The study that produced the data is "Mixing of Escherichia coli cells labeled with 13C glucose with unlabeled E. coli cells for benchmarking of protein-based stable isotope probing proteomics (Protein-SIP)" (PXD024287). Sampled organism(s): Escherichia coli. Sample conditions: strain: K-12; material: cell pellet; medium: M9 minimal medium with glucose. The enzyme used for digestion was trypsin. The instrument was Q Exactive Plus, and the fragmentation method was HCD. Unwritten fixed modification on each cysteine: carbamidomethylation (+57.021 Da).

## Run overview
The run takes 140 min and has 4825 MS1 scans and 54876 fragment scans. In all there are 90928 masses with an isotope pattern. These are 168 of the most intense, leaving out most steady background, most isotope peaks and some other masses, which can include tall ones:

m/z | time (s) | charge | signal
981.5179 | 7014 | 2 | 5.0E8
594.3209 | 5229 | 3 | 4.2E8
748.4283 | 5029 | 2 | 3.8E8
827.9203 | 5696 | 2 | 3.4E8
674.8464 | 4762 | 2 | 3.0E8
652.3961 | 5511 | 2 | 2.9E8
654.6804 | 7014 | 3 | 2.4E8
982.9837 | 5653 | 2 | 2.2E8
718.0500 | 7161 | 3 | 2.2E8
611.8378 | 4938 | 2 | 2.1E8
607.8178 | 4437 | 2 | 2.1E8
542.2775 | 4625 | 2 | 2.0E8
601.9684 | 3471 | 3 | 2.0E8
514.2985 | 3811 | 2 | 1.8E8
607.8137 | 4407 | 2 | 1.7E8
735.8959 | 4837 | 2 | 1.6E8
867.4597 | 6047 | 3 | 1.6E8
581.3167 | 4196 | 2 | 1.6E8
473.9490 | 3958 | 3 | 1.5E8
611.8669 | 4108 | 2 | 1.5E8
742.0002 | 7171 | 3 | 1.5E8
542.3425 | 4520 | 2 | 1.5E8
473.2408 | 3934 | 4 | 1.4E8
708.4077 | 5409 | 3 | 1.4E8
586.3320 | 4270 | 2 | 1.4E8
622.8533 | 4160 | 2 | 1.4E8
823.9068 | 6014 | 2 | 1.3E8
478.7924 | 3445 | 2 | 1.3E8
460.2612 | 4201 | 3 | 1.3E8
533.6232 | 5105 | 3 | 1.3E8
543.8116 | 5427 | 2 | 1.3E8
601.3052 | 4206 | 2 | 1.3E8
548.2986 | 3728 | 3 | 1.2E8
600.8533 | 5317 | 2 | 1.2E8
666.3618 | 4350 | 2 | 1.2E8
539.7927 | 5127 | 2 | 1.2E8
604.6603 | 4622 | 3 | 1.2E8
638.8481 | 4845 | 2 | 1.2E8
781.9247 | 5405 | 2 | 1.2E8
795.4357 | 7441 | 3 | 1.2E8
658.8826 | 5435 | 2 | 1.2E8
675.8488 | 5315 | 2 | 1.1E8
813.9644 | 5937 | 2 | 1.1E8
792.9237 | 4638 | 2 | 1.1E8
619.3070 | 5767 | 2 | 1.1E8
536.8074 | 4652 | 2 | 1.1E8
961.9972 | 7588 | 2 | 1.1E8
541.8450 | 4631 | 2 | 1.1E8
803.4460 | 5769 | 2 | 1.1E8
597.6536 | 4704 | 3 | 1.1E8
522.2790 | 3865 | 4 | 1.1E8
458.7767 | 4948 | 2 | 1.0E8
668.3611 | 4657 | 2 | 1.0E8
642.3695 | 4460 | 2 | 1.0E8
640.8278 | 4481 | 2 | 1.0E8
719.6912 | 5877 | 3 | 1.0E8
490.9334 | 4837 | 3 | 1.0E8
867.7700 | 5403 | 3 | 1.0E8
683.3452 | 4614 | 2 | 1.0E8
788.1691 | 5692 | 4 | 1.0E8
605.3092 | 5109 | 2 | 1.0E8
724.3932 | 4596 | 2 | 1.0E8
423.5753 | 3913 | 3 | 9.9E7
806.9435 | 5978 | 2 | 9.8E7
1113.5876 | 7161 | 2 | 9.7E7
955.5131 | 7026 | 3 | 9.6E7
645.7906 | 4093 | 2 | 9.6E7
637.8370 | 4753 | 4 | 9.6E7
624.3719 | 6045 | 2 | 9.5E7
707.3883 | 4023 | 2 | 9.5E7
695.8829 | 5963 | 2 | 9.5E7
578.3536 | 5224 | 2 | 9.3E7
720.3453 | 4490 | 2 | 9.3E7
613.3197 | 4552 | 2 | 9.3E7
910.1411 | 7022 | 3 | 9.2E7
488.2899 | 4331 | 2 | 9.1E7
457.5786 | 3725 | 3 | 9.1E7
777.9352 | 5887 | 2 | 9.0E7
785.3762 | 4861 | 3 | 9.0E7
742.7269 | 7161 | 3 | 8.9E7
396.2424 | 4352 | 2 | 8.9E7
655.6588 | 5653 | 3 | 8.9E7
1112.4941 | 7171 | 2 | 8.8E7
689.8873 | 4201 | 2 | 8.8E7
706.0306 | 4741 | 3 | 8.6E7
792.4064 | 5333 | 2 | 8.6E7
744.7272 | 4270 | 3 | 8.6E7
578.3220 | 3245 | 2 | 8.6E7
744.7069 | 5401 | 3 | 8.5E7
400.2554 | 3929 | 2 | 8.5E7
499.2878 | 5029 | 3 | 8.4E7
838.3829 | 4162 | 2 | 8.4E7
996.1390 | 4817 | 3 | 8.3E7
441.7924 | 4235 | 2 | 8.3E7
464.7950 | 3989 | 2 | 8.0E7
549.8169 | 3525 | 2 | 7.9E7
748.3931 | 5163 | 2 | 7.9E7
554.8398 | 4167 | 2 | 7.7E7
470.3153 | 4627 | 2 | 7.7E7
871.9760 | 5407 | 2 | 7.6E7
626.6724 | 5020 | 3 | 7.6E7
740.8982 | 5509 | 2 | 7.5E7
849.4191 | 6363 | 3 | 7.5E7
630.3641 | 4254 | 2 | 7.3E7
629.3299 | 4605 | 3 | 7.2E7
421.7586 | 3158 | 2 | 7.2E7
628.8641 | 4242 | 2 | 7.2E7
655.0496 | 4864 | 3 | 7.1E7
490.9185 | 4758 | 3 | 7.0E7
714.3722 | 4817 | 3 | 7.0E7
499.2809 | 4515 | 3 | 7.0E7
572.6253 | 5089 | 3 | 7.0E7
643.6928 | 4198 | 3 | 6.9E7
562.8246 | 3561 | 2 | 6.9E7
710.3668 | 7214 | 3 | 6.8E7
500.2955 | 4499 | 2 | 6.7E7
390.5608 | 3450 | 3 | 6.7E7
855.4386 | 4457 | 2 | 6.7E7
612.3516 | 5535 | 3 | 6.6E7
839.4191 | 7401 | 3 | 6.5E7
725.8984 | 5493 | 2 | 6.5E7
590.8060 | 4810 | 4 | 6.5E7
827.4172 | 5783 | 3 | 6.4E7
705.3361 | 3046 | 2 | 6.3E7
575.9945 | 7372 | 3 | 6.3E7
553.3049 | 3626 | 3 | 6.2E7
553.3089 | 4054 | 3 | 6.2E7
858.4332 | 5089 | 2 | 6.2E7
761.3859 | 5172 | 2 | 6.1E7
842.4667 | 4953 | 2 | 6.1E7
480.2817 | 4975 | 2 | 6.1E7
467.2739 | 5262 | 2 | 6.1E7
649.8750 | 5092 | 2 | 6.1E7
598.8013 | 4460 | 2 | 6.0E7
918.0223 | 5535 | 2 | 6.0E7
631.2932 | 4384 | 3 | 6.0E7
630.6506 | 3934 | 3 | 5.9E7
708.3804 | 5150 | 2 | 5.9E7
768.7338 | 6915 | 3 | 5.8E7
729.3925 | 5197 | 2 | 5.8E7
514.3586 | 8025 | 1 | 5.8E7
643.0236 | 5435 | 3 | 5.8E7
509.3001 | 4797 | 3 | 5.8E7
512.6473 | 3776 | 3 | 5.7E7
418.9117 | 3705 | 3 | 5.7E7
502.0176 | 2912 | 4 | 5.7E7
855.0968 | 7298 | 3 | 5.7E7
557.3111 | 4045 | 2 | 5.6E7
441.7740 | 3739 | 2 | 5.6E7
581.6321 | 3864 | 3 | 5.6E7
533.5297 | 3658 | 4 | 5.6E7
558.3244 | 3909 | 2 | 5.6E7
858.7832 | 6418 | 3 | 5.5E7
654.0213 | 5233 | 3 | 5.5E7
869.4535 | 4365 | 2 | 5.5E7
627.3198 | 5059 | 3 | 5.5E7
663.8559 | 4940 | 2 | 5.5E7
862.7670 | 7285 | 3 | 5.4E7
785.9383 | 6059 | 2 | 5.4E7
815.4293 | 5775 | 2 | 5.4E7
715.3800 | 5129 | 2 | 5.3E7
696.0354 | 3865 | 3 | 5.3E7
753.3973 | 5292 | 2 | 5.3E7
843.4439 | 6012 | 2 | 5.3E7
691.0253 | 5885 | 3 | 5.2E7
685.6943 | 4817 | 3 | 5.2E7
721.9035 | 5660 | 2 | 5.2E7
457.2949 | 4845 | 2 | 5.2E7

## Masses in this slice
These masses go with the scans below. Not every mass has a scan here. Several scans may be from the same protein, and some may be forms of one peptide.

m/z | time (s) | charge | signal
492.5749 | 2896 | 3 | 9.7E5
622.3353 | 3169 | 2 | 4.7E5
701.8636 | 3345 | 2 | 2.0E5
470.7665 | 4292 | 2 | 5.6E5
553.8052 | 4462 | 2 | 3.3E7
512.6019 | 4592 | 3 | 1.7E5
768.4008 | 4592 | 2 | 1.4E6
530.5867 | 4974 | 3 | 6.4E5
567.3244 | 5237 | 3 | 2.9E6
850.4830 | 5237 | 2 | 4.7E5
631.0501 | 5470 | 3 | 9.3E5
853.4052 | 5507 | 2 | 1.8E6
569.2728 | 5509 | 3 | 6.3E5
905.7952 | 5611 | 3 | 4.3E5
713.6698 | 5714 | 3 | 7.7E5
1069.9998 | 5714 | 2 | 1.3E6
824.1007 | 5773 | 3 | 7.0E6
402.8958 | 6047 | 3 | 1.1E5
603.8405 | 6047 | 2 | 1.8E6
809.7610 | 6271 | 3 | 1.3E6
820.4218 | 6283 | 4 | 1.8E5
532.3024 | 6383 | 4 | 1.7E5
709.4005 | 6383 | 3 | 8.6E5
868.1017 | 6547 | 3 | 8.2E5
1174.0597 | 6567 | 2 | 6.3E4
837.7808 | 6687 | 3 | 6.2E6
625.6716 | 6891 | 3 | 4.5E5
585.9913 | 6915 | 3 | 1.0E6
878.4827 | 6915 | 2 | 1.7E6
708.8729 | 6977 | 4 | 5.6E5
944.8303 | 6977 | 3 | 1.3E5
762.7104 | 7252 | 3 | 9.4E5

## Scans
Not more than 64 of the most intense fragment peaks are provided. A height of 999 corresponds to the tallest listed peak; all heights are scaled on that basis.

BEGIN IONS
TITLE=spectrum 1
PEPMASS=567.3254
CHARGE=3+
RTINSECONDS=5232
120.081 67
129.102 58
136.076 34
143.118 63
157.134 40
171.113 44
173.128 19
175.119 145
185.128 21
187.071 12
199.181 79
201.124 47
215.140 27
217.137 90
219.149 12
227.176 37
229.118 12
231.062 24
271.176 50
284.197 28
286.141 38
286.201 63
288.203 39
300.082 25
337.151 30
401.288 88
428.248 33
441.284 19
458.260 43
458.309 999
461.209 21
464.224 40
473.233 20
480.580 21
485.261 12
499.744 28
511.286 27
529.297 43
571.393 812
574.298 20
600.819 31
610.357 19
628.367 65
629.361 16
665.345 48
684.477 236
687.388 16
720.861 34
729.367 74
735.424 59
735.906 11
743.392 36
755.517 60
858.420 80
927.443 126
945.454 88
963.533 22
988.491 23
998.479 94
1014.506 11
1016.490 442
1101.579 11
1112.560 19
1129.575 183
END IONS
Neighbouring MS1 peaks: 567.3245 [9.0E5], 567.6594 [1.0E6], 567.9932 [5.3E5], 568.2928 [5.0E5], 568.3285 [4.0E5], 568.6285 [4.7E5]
Top candidate: KGELTVDDSAIIGIIR
Certainty: very strong
Competing matches: nothing close
Source protein: Lon protease (lon, P0A9M0)
Fragment annotation: 458.309 -> y4 | 571.393 -> y5 | 1016.490 -> b10 | 684.477 -> y6 | 1129.575 -> b11 | 175.119 -> y1 | 927.443 -> b9-H2O | 998.479 -> b10-H2O | 945.454 -> b9 | 401.288 -> y3 | 858.420 -> b8 | 199.181 -> II-CO internal | 628.367 -> b6 | 143.118 -> IG-CO internal | 286.201 -> y5^2 | 755.517 -> y7 | 271.176 -> y2-NH3 | 201.124 -> TV internal | 171.113 -> IG internal | 529.297 -> b5 | 464.224 -> b9-H2O^2 | 157.134 -> AI-CO internal | 288.203 -> y2 | 227.176 -> II internal | 743.392 -> b7 | 428.248 -> b4 | 284.197 -> IIG internal | 499.744 -> b10-H2O^2 | 511.286 -> b5-H2O | 215.140 -> LT internal | 231.062 -> DD internal | 988.491 -> a10 | 185.128 -> AI internal | 473.233 -> b9^2 | 173.128 -> TV-CO internal | 610.357 -> b6-H2O | 441.284 -> y4-NH3 | 187.071 -> GE internal | 1101.579 -> a11

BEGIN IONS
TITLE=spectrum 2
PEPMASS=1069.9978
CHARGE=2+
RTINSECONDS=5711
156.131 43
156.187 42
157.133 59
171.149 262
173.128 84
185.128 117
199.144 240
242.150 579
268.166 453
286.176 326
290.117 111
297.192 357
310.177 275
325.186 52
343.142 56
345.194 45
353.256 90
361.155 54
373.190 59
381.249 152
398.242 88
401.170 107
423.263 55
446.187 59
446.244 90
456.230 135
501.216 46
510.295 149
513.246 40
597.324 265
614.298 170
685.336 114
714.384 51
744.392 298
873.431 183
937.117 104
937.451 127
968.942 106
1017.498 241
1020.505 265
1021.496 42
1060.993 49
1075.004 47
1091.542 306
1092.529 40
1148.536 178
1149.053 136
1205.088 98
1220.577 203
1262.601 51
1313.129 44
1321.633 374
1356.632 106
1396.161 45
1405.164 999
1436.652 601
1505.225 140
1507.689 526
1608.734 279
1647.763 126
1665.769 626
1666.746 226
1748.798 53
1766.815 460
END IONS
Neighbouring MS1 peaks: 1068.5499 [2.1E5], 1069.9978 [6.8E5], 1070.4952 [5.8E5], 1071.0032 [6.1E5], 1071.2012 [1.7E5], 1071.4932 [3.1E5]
Top candidate: LAGMTGTADTEAFEFSSIYK
Certainty: very strong
Competing matches: nothing close
Source protein: Protein translocase subunit SecA (secA, P10408)
Fragment annotation: 1665.769 -> y15 | 1436.652 -> y12 | 242.150 -> b3 | 1507.689 -> y13 | 1766.815 -> y16 | 1321.633 -> y11 | 1091.542 -> y9 | 744.392 -> y6 | 1608.734 -> y14 | 310.177 -> y2 | 597.324 -> y5 | 1020.505 -> y8 | 1220.577 -> y10 | 873.431 -> y7 | 614.298 -> b7-H2O | 510.295 -> y4 | 456.230 -> b5-H2O | 1647.763 -> y15-H2O | 185.128 -> b2 | 685.336 -> b8-H2O | 290.117 -> GMT internal | 968.942 -> y18-H2O^2 | 157.133 -> a2 | 373.190 -> b4 | 423.263 -> y3 | 361.155 -> AGMT internal | 1748.798 -> y16-H2O | 1060.993 -> parent-H2O^2 | 345.194 -> a4 | 513.246 -> b6-H2O

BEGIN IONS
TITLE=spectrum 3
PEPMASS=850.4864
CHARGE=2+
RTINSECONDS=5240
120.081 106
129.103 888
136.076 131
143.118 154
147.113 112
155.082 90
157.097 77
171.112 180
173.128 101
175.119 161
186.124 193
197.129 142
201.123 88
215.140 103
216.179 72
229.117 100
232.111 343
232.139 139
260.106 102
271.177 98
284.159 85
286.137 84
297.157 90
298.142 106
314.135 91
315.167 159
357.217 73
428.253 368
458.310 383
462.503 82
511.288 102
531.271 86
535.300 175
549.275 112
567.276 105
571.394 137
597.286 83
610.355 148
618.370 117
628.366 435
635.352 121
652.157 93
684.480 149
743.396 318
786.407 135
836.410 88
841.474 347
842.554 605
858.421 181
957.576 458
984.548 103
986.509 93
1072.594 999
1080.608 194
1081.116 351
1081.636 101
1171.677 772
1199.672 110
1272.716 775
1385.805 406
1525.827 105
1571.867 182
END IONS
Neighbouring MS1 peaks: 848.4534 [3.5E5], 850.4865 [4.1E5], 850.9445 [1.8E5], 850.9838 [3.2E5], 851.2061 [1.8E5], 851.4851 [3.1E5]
The same neutral mass as scan 1, in a different charge state and at about the same time. The peaks in common include scan 1's b4, b6, b7, b8, y1, y4, y5 and y6.
Top candidate: KGELTVDDSAIIGIIR
Certainty: very strong
Competing matches: nothing close
Source protein: Lon protease (lon, P0A9M0)
Fragment annotation: 1072.594 -> y10 | 1272.716 -> y12 | 1171.677 -> y11 | 842.554 -> y8 | 957.576 -> y9 | 628.366 -> b6 | 1385.805 -> y13 | 458.310 -> y4 | 428.253 -> b4 | 841.474 -> parent-H2O^2 | 743.396 -> b7 | 186.124 -> b2 | 1571.867 -> y15 | 858.421 -> b8 | 171.112 -> IG internal | 175.119 -> y1 | 315.167 -> b3 | 143.118 -> IG-CO internal | 684.480 -> y6 | 610.355 -> b6-H2O | 197.129 -> LT-H2O internal | 571.394 -> y5 | 298.142 -> b3-NH3 | 215.140 -> LT internal | 511.288 -> b5-H2O | 173.128 -> TV-CO internal | 271.177 -> y2-NH3 | 297.157 -> b3-H2O | 201.123 -> TV internal

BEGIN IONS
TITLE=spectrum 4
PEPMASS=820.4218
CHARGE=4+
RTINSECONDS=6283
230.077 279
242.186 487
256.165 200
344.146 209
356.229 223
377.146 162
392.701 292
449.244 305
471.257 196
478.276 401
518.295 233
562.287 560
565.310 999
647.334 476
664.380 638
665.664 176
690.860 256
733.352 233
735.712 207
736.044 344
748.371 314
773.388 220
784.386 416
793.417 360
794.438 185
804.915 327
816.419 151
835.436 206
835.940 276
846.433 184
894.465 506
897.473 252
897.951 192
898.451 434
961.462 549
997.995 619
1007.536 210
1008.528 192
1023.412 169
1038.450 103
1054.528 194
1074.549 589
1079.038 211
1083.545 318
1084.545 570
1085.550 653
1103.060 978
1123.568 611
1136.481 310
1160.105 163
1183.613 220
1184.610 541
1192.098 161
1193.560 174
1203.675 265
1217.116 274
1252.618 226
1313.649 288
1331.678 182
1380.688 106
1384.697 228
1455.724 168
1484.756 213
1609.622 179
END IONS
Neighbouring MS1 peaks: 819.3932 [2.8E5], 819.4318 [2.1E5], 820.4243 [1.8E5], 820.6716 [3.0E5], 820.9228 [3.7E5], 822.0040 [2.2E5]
Top candidate: LKNDFDLDLPIAEWLDKEPELHEETLR
Certainty: very strong
Competing matches: nothing close
Source protein: Protein translocase subunit SecA (secA, P10408)
Fragment annotation: 1103.060 -> y18^2 | 997.995 -> y16^2 | 1123.568 -> y9 | 1074.549 -> b9 | 562.287 -> y9^2 | 961.462 -> b8 | 242.186 -> b2 | 647.334 -> y5 | 784.386 -> y6 | 736.044 -> y18^3+i | 804.915 -> y13^2 | 748.371 -> y12^2 | 449.244 -> y7^2 | 392.701 -> y6^2 | 230.077 -> ND internal | 1217.116 -> y20^2 | 690.860 -> y11^2 | 897.473 -> y7 | 733.352 -> b6 | 518.295 -> y4 | 1252.618 -> y10 | 356.229 -> b3 | 1484.756 -> b13 | 344.146 -> DLD internal | 735.712 -> y18^3 | 471.257 -> b4 | 1054.528 -> y17^2 | 897.951 -> y14^2 | 846.433 -> b7 | 665.664 -> y16^3 | 377.146 -> NDF internal

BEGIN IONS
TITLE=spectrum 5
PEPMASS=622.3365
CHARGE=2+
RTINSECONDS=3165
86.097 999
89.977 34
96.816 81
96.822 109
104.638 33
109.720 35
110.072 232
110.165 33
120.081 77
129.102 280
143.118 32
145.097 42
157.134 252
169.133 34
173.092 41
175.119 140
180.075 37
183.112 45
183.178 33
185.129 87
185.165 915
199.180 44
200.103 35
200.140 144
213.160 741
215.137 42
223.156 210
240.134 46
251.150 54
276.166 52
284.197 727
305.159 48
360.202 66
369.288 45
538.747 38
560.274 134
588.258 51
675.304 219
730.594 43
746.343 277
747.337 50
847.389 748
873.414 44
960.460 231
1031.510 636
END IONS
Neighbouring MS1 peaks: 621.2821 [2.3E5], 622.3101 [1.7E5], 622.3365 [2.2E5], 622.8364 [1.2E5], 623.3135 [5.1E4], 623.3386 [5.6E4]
Top candidate: IVAITADEAGQR
Certainty: very strong
Competing matches: nothing close
Source protein: Ribosomal large subunit pseudouridine synthase C (rluC, Q8X8J3)
Fragment annotation: 86.097 -> immonium L/I | 185.165 -> a2 | 847.389 -> y8 | 213.160 -> b2 | 284.197 -> b3 | 1031.510 -> y10 | 746.343 -> y7 | 157.134 -> AI-CO internal | 675.304 -> y6 | 175.119 -> y1 | 560.274 -> y5 | 185.129 -> AI internal | 360.202 -> y3 | 145.097 -> TA-CO internal | 215.137 -> IT internal | 173.092 -> TA internal

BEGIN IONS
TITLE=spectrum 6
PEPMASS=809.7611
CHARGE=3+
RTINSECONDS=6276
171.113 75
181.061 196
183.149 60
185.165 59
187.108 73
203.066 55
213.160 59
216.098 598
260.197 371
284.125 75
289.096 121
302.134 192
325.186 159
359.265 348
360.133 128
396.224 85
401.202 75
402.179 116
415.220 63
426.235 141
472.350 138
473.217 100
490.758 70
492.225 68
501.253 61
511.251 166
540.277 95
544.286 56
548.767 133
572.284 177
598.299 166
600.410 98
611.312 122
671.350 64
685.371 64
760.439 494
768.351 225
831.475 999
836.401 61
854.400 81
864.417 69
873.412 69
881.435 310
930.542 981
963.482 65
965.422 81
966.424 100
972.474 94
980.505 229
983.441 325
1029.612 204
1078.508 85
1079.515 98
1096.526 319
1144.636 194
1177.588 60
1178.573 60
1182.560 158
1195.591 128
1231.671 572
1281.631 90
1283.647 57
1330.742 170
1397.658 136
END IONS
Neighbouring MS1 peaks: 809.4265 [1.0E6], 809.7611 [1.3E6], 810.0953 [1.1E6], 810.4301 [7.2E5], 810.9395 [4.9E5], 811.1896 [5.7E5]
Top candidate: not identified

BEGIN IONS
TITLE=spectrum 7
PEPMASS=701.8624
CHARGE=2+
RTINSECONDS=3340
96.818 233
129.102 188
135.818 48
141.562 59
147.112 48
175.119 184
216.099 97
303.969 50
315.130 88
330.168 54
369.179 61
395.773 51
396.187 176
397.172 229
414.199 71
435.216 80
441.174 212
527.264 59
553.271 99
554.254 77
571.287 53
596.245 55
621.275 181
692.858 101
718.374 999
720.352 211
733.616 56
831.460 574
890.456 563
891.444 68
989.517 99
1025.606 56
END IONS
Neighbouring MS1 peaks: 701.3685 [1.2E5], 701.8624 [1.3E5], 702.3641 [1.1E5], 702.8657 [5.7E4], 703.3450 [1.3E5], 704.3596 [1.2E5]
Top candidate: QGEVVGIVGESGSGK
Certainty: very strong
Competing matches: nothing close
Source protein: Dipeptide transport ATP-binding protein DppD (dppD, P0AAG1)
Fragment annotation: 890.456 -> y10 | 397.172 -> b4-NH3 | 720.352 -> y8 | 129.102 -> y1-H2O | 621.275 -> y7 | 396.187 -> b4-H2O | 692.858 -> parent-H2O^2 | 989.517 -> y11 | 553.271 -> b6-NH3 | 315.130 -> b3 | 435.216 -> y5 | 414.199 -> b4 | 147.112 -> y1

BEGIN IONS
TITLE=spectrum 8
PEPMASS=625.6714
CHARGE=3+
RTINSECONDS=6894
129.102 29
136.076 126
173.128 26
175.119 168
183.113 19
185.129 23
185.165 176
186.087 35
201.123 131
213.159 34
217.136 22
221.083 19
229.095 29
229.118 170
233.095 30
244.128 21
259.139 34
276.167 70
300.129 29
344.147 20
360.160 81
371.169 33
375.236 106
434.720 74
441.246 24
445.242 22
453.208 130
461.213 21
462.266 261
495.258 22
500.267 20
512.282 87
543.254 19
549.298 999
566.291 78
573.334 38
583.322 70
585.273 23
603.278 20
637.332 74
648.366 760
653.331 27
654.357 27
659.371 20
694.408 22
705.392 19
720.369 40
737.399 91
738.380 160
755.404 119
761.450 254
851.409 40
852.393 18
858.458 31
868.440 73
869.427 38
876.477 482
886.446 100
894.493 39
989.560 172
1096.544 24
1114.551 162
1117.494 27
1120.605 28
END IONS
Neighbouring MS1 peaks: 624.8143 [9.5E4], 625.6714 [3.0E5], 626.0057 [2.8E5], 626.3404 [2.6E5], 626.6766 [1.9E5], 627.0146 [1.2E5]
Top candidate: LVNNAAATMIDIVSSVTR
Certainty: very strong
Competing matches: nothing close
Source protein: Methyl-accepting chemotaxis protein IV (tap, P07018)
Fragment annotation: 549.298 -> y5 | 648.366 -> y6 | 876.477 -> y8 | 462.266 -> y4 | 761.450 -> y7 | 185.165 -> a2 | 989.560 -> y9 | 229.118 -> ID internal | 175.119 -> y1 | 1114.551 -> b11 | 738.380 -> b8-NH3 | 201.123 -> VT internal | 755.404 -> b8 | 375.236 -> y3 | 886.446 -> b9 | 737.399 -> b8-H2O | 512.282 -> b5 | 360.160 -> MID internal | 566.291 -> b6-NH3 | 637.332 -> b7-NH3 | 868.440 -> b9-H2O | 583.322 -> b6 | 276.167 -> y2 | 869.427 -> b9-NH3 | 186.087 -> NA internal | 213.159 -> b2 | 259.139 -> y2-NH3 | 371.169 -> NNAA internal | 858.458 -> y8-H2O | 233.095 -> TM internal | 229.095 -> NN internal | 300.129 -> NNA internal | 1120.605 -> y10 | 654.357 -> b7 | 173.128 -> VT-CO internal | 1096.544 -> b11-H2O | 441.246 -> b4 | 495.258 -> b5-NH3 | 445.242 -> y4-NH3 | 244.128 -> AAT internal | 183.113 -> VT-H2O internal

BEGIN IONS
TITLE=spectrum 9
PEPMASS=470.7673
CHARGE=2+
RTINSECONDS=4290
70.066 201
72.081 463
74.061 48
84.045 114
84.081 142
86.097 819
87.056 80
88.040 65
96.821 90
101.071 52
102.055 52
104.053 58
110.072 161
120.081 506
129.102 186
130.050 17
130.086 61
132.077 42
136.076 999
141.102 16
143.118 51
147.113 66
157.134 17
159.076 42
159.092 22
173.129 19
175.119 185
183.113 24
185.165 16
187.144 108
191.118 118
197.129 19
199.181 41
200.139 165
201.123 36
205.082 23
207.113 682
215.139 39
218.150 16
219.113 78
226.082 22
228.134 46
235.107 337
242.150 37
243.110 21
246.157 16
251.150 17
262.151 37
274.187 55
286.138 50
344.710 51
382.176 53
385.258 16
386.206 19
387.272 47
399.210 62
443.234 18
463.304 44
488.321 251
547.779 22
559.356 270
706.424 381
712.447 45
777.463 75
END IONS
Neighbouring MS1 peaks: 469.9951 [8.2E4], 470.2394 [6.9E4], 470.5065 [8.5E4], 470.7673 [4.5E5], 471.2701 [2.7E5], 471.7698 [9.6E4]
Top candidate: YAFATLVR
Certainty: very strong
Competing matches: nothing close
Source protein: Ribosomal large subunit pseudouridine synthase C (rluC, Q8X8J3)
Fragment annotation: 136.076 -> immonium Y | 86.097 -> immonium L/I | 207.113 -> a2 | 120.081 -> immonium F | 72.081 -> immonium V | 706.424 -> y6 | 235.107 -> b2 | 559.356 -> y5 | 488.321 -> y4 | 175.119 -> y1 | 191.118 -> AF-CO internal | 187.144 -> TL-CO internal | 219.113 -> AF internal | 777.463 -> y7 | 274.187 -> y2 | 382.176 -> b3 | 344.710 -> y6-H2O^2 | 74.061 -> immonium T | 387.272 -> y3 | 215.139 -> TL internal | 197.129 -> TL-H2O internal

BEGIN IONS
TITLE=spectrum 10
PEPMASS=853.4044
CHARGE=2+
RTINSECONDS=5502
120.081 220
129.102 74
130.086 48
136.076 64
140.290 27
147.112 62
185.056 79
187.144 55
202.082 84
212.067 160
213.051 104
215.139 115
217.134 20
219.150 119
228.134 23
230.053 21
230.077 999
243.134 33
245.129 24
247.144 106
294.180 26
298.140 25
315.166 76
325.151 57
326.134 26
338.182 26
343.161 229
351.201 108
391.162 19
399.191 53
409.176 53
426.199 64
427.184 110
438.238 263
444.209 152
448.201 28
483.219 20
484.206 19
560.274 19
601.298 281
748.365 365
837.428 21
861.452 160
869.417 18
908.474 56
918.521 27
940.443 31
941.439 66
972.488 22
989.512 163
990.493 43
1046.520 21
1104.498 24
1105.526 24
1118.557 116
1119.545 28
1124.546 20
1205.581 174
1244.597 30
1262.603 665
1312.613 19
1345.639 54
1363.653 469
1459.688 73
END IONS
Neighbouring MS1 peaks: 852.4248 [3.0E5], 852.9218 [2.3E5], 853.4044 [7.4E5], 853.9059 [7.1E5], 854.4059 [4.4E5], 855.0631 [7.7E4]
Top candidate: DNLTGSEQIFYSGFK
Certainty: very strong
Competing matches: nothing close
Source protein: Tol-Pal system protein TolQ (tolQ, P0ABV0)
Fragment annotation: 230.077 -> b2 | 1262.603 -> y11 | 1363.653 -> y12 | 748.365 -> y6 | 601.298 -> y5 | 438.238 -> y4 | 343.161 -> b3 | 120.081 -> immonium F | 1205.581 -> y10 | 989.512 -> y8 | 212.067 -> b2-H2O | 861.452 -> y7 | 444.209 -> b4 | 1118.557 -> y9 | 215.139 -> LT internal | 427.184 -> b4-NH3 | 351.201 -> y3 | 213.051 -> b2-NH3 | 202.082 -> a2 | 315.166 -> a3 | 129.102 -> y1-H2O | 426.199 -> b4-H2O | 136.076 -> immonium Y | 147.112 -> y1 | 325.151 -> b3-H2O | 187.144 -> LT-CO internal | 1345.639 -> y12-H2O | 130.086 -> y1-NH3 | 940.443 -> b9-H2O | 1244.597 -> y11-H2O | 294.180 -> y2 | 326.134 -> b3-NH3 | 1105.526 -> b10 | 228.134 -> NL internal | 972.488 -> y8-NH3 | 483.219 -> b5-H2O | 484.206 -> b5-NH3

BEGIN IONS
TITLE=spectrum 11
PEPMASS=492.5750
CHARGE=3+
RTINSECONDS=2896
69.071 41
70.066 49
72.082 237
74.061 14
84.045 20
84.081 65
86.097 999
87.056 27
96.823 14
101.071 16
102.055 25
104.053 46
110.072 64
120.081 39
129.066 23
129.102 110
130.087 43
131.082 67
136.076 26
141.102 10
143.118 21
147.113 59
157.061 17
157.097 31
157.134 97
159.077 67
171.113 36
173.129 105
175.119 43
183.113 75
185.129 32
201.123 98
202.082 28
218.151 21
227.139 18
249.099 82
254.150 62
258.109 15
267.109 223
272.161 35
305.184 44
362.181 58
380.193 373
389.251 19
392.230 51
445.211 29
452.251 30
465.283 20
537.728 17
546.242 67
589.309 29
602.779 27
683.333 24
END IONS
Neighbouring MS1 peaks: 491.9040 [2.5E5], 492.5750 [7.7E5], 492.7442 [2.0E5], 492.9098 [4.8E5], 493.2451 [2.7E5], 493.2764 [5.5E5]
Top candidate: ISALSDNGEHFSAK
Certainty: very strong
Competing matches: nothing close
Source protein: Lon protease (lon, P0A9M0)
Fragment annotation: 86.097 -> immonium L/I | 267.109 -> EH internal | 129.102 -> y1-H2O | 173.129 -> a2 | 201.123 -> b2 | 157.134 -> AL-CO internal | 249.099 -> EH-H2O internal | 183.113 -> b2-H2O | 131.082 -> SA-CO internal | 546.242 -> y10^2 | 159.077 -> SA internal | 84.081 -> immonium K-NH3 | 110.072 -> immonium H | 254.150 -> b3-H2O | 147.113 -> y1 | 305.184 -> y3 | 130.087 -> y1-NH3 | 120.081 -> immonium F | 272.161 -> b3 | 185.129 -> AL internal | 452.251 -> y4 | 445.211 -> y8^2 | 589.309 -> y5 | 602.779 -> y11^2 | 87.056 -> immonium N | 102.055 -> immonium E | 683.333 -> b7-H2O | 218.151 -> y2 | 84.045 -> immonium E-H2O | 537.728 -> y10-NH3^2 | 74.061 -> y1^2

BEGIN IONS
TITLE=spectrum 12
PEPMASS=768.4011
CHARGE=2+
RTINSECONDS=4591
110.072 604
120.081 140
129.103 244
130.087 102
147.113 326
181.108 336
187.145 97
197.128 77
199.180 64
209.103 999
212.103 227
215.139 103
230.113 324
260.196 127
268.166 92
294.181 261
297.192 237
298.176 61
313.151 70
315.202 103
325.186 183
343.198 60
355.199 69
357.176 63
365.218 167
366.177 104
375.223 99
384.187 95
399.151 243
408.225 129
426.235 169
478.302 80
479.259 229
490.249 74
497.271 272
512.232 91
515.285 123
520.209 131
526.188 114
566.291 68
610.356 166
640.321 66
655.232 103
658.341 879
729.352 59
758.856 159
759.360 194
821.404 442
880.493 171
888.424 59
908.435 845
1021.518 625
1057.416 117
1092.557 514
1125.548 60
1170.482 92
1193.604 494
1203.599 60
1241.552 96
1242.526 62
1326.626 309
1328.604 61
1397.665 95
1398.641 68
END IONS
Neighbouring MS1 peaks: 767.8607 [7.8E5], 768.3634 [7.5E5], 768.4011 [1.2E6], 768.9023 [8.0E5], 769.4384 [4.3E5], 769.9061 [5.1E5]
Top candidate: AGTLTALSYPADDIK
Certainty: very strong
Competing matches: nothing close
Source protein: Methyl-accepting chemotaxis protein IV (tap, P07018)
Fragment annotation: 658.341 -> y6 | 908.435 -> y8 | 1021.518 -> y9 | 1092.557 -> y10 | 1193.604 -> y11 | 821.404 -> y7 | 147.113 -> y1 | 230.113 -> b3 | 497.271 -> b6-H2O | 129.103 -> y1-H2O | 399.151 -> PADD internal | 212.103 -> b3-H2O | 325.186 -> b4-H2O | 426.235 -> b5-H2O | 610.356 -> b7-H2O | 260.196 -> y2 | 515.285 -> b6 | 215.139 -> TL internal | 315.202 -> a4 | 130.087 -> y1-NH3 | 375.223 -> y3 | 187.145 -> TL-CO internal | 512.232 -> PADDI internal | 197.128 -> TL-H2O internal | 490.249 -> y4 | 343.198 -> b4
Likely also present: HASDDEPFSALAFK (2+, m/z 767.86): 209.103 -> b2 | 294.181 -> y2 | 365.218 -> y3 | 478.302 -> y4 | 526.188 -> b5 | 655.232 -> b6 | 880.493 -> y8 | 1057.416 -> b10 | 1326.626 -> y12 | 1397.665 -> y13

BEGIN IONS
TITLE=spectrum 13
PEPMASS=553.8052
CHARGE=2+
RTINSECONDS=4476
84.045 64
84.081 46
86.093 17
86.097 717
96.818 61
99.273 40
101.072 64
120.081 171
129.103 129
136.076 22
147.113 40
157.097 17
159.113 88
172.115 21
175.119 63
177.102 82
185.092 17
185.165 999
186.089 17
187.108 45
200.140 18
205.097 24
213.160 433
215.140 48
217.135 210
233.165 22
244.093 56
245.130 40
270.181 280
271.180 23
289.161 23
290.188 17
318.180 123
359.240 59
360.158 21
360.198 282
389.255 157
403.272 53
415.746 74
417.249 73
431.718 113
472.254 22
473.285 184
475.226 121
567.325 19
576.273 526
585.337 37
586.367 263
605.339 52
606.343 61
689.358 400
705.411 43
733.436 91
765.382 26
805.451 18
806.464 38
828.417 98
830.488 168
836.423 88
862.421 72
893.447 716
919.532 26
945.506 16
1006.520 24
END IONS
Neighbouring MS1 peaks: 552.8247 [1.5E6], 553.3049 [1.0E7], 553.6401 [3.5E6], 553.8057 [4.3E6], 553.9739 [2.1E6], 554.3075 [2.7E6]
Top candidate: VLGFITDAGGR at M+1
Certainty: strong
Competing matches: nothing close
Source protein: Phosphoenolpyruvate-protein phosphotransferase (ptsI, P08839)
Fragment annotation: 185.165 -> a2 | 86.097 -> immonium L/I | 893.447 -> y9 | 576.273 -> y6 | 213.160 -> b2 | 689.358 -> y7 | 360.198 -> y4 | 270.181 -> b3 | 120.081 -> immonium F | 389.255 -> a4 | 318.180 -> LGF internal | 475.226 -> y5 | 836.423 -> y8 | 177.102 -> GF-CO internal | 417.249 -> b4 | 175.119 -> y1 | 244.093 -> DAG internal | 215.140 -> IT internal | 205.097 -> GF internal | 289.161 -> y3 | 186.089 -> AGG internal

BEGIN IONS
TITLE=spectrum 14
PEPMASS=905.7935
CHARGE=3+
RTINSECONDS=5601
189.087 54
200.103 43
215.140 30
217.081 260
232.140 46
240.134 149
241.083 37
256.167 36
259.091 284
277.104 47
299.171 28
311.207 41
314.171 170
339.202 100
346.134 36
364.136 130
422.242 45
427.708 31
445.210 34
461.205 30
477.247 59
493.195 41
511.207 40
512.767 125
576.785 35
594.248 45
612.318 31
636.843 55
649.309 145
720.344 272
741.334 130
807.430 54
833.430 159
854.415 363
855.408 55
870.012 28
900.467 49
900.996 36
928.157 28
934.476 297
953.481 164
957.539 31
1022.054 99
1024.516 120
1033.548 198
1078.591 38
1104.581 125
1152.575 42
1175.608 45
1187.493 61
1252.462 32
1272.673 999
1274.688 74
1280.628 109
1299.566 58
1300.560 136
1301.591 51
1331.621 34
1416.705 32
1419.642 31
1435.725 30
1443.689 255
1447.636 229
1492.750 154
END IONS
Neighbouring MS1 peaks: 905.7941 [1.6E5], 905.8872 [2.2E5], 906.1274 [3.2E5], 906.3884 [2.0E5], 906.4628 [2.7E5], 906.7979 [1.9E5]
Top candidate: FHANEAAIVAQAGYPAAVTIATNMAGR
Certainty: very strong
Competing matches: nothing close
Source protein: Protein translocase subunit SecA (secA, P10408)
Fragment annotation: 1272.673 -> y13 | 854.415 -> b8 | 934.476 -> y9 | 720.344 -> y7 | 1443.689 -> b14 | 1033.548 -> y10 | 953.481 -> b9 | 833.430 -> y8 | 1492.750 -> y15 | 240.134 -> PAA internal | 649.309 -> y6 | 741.334 -> b7 | 1104.581 -> y11 | 512.767 -> b10^2 | 1024.516 -> b10 | 1280.628 -> b13 | 339.202 -> PAAV internal | 477.247 -> b9^2 | 636.843 -> y13^2 | 232.140 -> y2 | 1175.608 -> y12 | 200.103 -> AQ internal | 1152.575 -> b11 | 256.167 -> AAI internal | 576.785 -> b11^2 | 427.708 -> b8^2 | 612.318 -> b12^2 | 1435.725 -> y14 | 215.140 -> TI internal | 299.171 -> VAQ internal

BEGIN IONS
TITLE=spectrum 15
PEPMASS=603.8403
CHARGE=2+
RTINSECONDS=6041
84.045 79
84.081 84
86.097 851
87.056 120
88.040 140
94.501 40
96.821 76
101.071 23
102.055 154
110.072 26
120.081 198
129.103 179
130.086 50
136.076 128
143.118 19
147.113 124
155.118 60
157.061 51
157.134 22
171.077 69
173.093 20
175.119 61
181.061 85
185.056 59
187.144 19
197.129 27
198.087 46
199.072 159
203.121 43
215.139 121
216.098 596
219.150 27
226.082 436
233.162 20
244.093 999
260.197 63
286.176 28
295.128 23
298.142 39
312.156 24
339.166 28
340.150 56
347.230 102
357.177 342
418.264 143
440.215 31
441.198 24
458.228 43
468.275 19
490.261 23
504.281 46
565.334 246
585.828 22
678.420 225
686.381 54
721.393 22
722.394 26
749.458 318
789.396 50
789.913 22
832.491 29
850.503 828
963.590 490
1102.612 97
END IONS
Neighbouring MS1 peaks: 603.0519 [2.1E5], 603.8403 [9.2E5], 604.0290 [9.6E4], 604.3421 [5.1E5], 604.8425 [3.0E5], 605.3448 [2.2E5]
Top candidate: NEITAIFASLK
Certainty: very strong
Competing matches: nothing close
Source protein: Methyl-accepting chemotaxis protein IV (tap, P07018)
Fragment annotation: 244.093 -> b2 | 86.097 -> immonium L/I | 850.503 -> y8 | 216.098 -> a2 | 963.590 -> y9 | 226.082 -> b2-H2O | 357.177 -> b3 | 749.458 -> y7 | 565.334 -> y5 | 678.420 -> y6 | 120.081 -> immonium F | 129.103 -> y1-H2O | 102.055 -> immonium E | 418.264 -> y4 | 147.113 -> y1 | 215.139 -> IT internal | 87.056 -> a1 | 347.230 -> y3 | 84.081 -> immonium K-NH3 | 84.045 -> immonium E-H2O | 260.197 -> y2 | 340.150 -> b3-NH3 | 130.086 -> y1-NH3 | 458.228 -> b4 | 440.215 -> b4-H2O | 832.491 -> y8-H2O | 286.176 -> ITA internal | 339.166 -> b3-H2O | 197.129 -> IT-H2O internal | 441.198 -> b4-NH3 | 173.093 -> TA internal | 187.144 -> IT-CO internal

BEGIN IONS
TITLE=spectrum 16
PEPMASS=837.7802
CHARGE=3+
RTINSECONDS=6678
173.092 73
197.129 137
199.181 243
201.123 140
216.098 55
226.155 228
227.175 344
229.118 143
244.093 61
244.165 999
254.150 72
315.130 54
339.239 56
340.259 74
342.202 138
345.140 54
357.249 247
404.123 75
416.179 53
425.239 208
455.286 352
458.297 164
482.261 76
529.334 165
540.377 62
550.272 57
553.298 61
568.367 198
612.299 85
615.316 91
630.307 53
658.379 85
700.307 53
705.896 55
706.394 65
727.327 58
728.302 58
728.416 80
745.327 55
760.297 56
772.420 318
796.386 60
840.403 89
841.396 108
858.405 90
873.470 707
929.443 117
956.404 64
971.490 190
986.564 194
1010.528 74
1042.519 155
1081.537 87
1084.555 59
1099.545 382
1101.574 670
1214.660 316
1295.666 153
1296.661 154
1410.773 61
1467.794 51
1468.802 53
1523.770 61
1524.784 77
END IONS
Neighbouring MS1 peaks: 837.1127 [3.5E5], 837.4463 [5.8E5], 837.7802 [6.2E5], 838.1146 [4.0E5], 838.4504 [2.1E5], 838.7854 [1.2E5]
Top candidate: no reliable match

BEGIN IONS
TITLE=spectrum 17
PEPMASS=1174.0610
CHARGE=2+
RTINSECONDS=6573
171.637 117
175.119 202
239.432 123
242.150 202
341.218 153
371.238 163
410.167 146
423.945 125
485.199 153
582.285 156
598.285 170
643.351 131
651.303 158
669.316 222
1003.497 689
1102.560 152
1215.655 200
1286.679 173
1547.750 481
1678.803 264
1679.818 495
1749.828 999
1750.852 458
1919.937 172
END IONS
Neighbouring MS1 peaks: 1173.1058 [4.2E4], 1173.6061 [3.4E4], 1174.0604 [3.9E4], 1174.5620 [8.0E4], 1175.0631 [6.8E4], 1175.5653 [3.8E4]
Top candidate: DGPSAGIAMCTALVSCLTGNPVR
Certainty: very strong
Competing matches: nothing close
Source protein: Lon protease (lon, P0A9M0)
Fragment annotation: 1749.828 -> y16 | 1003.497 -> y9 | 1679.818 -> y15+i | 1547.750 -> y14 | 1678.803 -> y15 | 669.316 -> b8 | 242.150 -> AGI internal | 175.119 -> y1 | 1215.655 -> y11 | 1286.679 -> y12 | 1919.937 -> y18 | 598.285 -> b7 | 371.238 -> y3 | 651.303 -> b8-H2O | 485.199 -> b6 | 1102.560 -> y10 | 410.167 -> b5-H2O | 643.351 -> y6

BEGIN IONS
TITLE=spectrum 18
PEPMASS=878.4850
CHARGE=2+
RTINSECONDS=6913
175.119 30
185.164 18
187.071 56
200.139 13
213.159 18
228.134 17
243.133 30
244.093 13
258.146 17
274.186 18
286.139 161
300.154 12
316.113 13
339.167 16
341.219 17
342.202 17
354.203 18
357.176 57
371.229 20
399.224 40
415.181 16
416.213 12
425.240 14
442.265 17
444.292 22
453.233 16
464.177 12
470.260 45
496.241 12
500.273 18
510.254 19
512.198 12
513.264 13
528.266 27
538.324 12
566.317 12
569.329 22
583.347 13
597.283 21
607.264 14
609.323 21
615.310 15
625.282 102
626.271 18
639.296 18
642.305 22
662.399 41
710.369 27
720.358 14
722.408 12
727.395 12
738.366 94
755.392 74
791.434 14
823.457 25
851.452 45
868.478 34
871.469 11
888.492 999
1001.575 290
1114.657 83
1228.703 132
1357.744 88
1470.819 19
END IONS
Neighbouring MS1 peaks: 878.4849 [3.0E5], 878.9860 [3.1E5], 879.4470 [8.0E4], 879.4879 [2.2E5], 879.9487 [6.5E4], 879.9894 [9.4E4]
Top candidate: GEVLENLIPEAFAVVR
Certainty: very strong
Competing matches: nothing close
Source protein: Protein translocase subunit SecA (secA, P10408)
Fragment annotation: 888.492 -> y8 | 1001.575 -> y9 | 286.139 -> b3 | 1228.703 -> y11 | 625.282 -> b6-NH3 | 738.366 -> b7-NH3 | 1357.744 -> y12 | 1114.657 -> y10 | 755.392 -> b7 | 357.176 -> LEN internal | 187.071 -> b2 | 851.452 -> b8-NH3 | 470.260 -> LENL internal | 662.399 -> y6 | 399.224 -> b4 | 868.478 -> b8 | 243.133 -> LE internal | 175.119 -> y1 | 528.266 -> b5 | 444.292 -> y4 | 642.305 -> b6 | 371.229 -> a4 | 1470.819 -> y13 | 510.254 -> b5-H2O | 185.164 -> VL-CO internal | 213.159 -> VL internal | 500.273 -> a5 | 274.186 -> y2 | 258.146 -> a3 | 228.134 -> NL internal | 341.219 -> NLI internal | 342.202 -> EVL internal | 339.167 -> LEN-H2O internal | 615.310 -> PEAFAV internal | 791.434 -> y7 | 244.093 -> EN internal | 200.139 -> NL-CO internal | 727.395 -> a7 | 871.469 -> y8-NH3

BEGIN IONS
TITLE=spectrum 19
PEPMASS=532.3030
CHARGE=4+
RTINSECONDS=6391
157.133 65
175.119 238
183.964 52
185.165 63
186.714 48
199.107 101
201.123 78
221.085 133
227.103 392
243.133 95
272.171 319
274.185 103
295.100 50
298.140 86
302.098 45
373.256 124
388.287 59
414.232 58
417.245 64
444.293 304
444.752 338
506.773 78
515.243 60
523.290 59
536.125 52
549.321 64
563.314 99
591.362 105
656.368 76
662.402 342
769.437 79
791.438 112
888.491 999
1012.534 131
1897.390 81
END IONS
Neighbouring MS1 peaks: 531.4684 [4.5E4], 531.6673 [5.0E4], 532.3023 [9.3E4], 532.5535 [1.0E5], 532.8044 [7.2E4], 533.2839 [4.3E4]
Compared with scan 18, the neutral mass is about 370.23 Da heavier. Shared peaks include that scan's y1, y2, y4, y6, y7 and y8. Moved by the same mass: that scan's b3 to 656.368 (b6 here), b4 to 769.437 (b7 here), b6 to 1012.534 (b9 here).
Top candidate: LEKGEVLENLIPEAFAVVR
Certainty: very strong
Competing matches: nothing close
Source protein: Protein translocase subunit SecA (secA, P10408)
Fragment annotation: 888.491 -> y8 | 227.103 -> PE internal | 662.402 -> y6 | 444.752 -> y8^2 | 444.293 -> y4 | 175.119 -> y1 | 1012.534 -> b9 | 373.256 -> y3 | 791.438 -> y7 | 591.362 -> y5 | 274.185 -> y2 | 199.107 -> PE-CO internal | 563.314 -> b10^2 | 243.133 -> b2 | 298.140 -> PEA internal | 769.437 -> b7 | 506.773 -> b9^2 | 656.368 -> b6 | 549.321 -> y10-NH3^2 | 414.232 -> KGEV internal

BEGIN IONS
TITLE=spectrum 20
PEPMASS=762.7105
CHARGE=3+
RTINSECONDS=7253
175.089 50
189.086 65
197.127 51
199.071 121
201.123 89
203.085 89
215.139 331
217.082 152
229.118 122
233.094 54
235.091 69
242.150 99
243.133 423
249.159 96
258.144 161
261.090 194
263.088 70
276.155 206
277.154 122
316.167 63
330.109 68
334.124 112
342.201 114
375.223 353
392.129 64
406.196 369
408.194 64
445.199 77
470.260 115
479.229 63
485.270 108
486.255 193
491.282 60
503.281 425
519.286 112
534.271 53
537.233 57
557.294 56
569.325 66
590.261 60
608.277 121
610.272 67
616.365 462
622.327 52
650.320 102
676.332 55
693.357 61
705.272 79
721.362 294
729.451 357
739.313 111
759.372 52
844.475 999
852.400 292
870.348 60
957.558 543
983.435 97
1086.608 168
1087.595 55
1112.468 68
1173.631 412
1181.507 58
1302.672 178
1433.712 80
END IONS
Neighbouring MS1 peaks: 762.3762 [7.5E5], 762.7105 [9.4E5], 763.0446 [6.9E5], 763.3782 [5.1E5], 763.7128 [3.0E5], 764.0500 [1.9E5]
Top candidate: LEYLMAMMESEIDLLQVEK at M+1
Certainty: very strong
Competing matches: nothing close
Source protein: Lon protease (lon, P0A9M0)
Fragment annotation: 844.475 -> y7 | 957.558 -> y8 | 616.365 -> y5 | 503.281 -> y4 | 243.133 -> b2 | 1173.631 -> y10 | 406.196 -> b3 | 729.451 -> y6 | 375.223 -> y3 | 215.139 -> a2 | 721.362 -> b6 | 852.400 -> b7 | 276.155 -> y2 | 261.090 -> ME internal | 486.255 -> y4-NH3 | 1302.672 -> y11 | 1086.608 -> y9 | 258.144 -> y2-H2O | 217.082 -> ES internal | 229.118 -> ID internal | 277.154 -> YL internal | 199.071 -> ES-H2O internal | 470.260 -> DLLQ internal | 342.201 -> IDL internal | 334.124 -> MAM internal | 485.270 -> y4-H2O | 650.320 -> b5 | 242.150 -> LQ internal | 983.435 -> b8 | 249.159 -> YL-CO internal | 201.123 -> ID-CO internal | 203.085 -> MA internal | 1433.712 -> y12 | 263.088 -> MM internal | 235.091 -> MM-CO internal | 189.086 -> ES-CO internal | 392.129 -> MME internal | 408.194 -> YLM internal | 316.167 -> LMA internal | 479.229 -> YLMA internal | 693.357 -> a6 | 1181.507 -> b10-H2O | 537.233 -> EYLM internal | 233.094 -> ME-CO internal | 622.327 -> a5 | 175.089 -> MA-CO internal

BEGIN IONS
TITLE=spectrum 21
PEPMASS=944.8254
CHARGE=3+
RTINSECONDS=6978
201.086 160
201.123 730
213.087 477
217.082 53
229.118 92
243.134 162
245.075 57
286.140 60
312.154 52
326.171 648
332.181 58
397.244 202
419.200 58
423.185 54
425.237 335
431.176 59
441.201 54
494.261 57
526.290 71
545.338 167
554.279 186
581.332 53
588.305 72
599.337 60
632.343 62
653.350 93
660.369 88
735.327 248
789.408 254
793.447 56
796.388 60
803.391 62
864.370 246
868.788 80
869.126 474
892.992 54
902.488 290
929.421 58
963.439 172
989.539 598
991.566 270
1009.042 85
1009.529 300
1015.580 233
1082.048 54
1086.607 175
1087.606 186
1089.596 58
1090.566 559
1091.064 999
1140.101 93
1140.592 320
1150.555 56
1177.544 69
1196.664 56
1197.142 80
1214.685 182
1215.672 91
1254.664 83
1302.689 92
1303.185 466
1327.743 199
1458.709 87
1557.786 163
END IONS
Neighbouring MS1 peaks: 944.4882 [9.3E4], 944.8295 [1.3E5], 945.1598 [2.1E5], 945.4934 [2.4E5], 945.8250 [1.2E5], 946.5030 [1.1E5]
Top candidate: DLPDLVYMTEAEKIQAIIEDIKER
Certainty: very strong
Competing matches: nothing close
Source protein: Protein translocase subunit SecA (secA, P10408)
Fragment annotation: 1091.064 -> y18^2+i | 201.123 -> a2 | 326.171 -> b3 | 1090.566 -> y18^2 | 425.237 -> PDLV internal | 902.488 -> y7 | 789.408 -> y6 | 1015.580 -> y8 | 1327.743 -> y11 | 554.279 -> b5 | 1087.606 -> y9+i | 1214.685 -> y10 | 1086.607 -> y9 | 545.338 -> y4 | 653.350 -> b6 | 1140.101 -> y19^2 | 229.118 -> b2 | 1302.689 -> y22^2 | 660.369 -> y5 | 1009.042 -> y17^2 | 868.788 -> y22^3 | 588.305 -> PDLVY internal | 526.290 -> a5 | 1177.544 -> b10 | 599.337 -> y10-NH3^2 | 431.176 -> TEAE internal | 1196.664 -> y20^2 | 423.185 -> b4-H2O | 1082.048 -> y18-NH3^2 | 441.201 -> b4 | 892.992 -> y15^2

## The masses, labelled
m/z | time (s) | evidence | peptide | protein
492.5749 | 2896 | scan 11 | ISALSDNGEHFSAK | lon
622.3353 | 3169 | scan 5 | IVAITADEAGQR | rluC
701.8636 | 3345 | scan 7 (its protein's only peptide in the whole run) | QGEVVGIVGESGSGK | dppD (rests on one peptide)
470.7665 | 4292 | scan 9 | YAFATLVR | rluC
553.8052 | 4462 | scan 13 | VLGFITDAGGR at M+1 | ptsI
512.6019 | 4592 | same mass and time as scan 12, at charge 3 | AGTLTALSYPADDIK | tap
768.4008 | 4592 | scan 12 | AGTLTALSYPADDIK | tap
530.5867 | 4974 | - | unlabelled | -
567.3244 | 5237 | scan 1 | KGELTVDDSAIIGIIR | lon
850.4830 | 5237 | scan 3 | KGELTVDDSAIIGIIR | lon
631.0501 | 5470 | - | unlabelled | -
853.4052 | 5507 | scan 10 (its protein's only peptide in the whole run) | DNLTGSEQIFYSGFK | tolQ (rests on one peptide)
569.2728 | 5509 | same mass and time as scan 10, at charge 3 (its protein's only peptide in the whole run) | DNLTGSEQIFYSGFK | tolQ (rests on one peptide)
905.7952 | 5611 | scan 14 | FHANEAAIVAQAGYPAAVTIATNMAGR | secA
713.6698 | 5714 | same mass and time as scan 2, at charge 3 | LAGMTGTADTEAFEFSSIYK | secA
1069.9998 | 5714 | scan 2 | LAGMTGTADTEAFEFSSIYK | secA
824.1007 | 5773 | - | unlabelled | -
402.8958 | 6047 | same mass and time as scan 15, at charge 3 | NEITAIFASLK | tap
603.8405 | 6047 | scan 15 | NEITAIFASLK | tap
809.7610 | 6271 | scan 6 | unlabelled | -
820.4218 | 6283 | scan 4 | LKNDFDLDLPIAEWLDKEPELHEETLR | secA
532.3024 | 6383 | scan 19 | LEKGEVLENLIPEAFAVVR | secA
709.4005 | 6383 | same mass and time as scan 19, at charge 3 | LEKGEVLENLIPEAFAVVR | secA
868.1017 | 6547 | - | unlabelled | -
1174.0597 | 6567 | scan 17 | DGPSAGIAMCTALVSCLTGNPVR | lon
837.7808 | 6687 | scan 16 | unlabelled | -
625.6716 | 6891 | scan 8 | LVNNAAATMIDIVSSVTR | tap
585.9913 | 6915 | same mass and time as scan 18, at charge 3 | GEVLENLIPEAFAVVR | secA
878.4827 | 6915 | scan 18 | GEVLENLIPEAFAVVR | secA
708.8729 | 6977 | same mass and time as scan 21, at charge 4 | DLPDLVYMTEAEKIQAIIEDIKER | secA
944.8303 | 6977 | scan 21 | DLPDLVYMTEAEKIQAIIEDIKER | secA
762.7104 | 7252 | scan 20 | LEYLMAMMESEIDLLQVEK at M+1 | lon

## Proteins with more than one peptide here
- Scans 1, 3, 11, 17 and 20: 4 peptides of Lon protease (lon, P0A9M0). These scans cover residues 100-113, 193-211, 518-533 and 676-698 of its 784 residues.
- Scans 2, 4, 14, 18, 19 and 21: 6 peptides of Protein translocase subunit SecA (secA, P10408). These scans cover residues 54-72, 387-406, 422-445, 483-509 and 710-736 of its 901 residues.
- Scans 5 and 9: 2 peptides of Ribosomal large subunit pseudouridine synthase C (rluC, Q8X8J3). These scans cover residues 10-21 and 226-233 of its 319 residues.
- Scans 8, 12 and 15: 3 peptides of Methyl-accepting chemotaxis protein IV (tap, P07018). These scans cover residues 70-84, 243-253 and 430-447 of its 533 residues.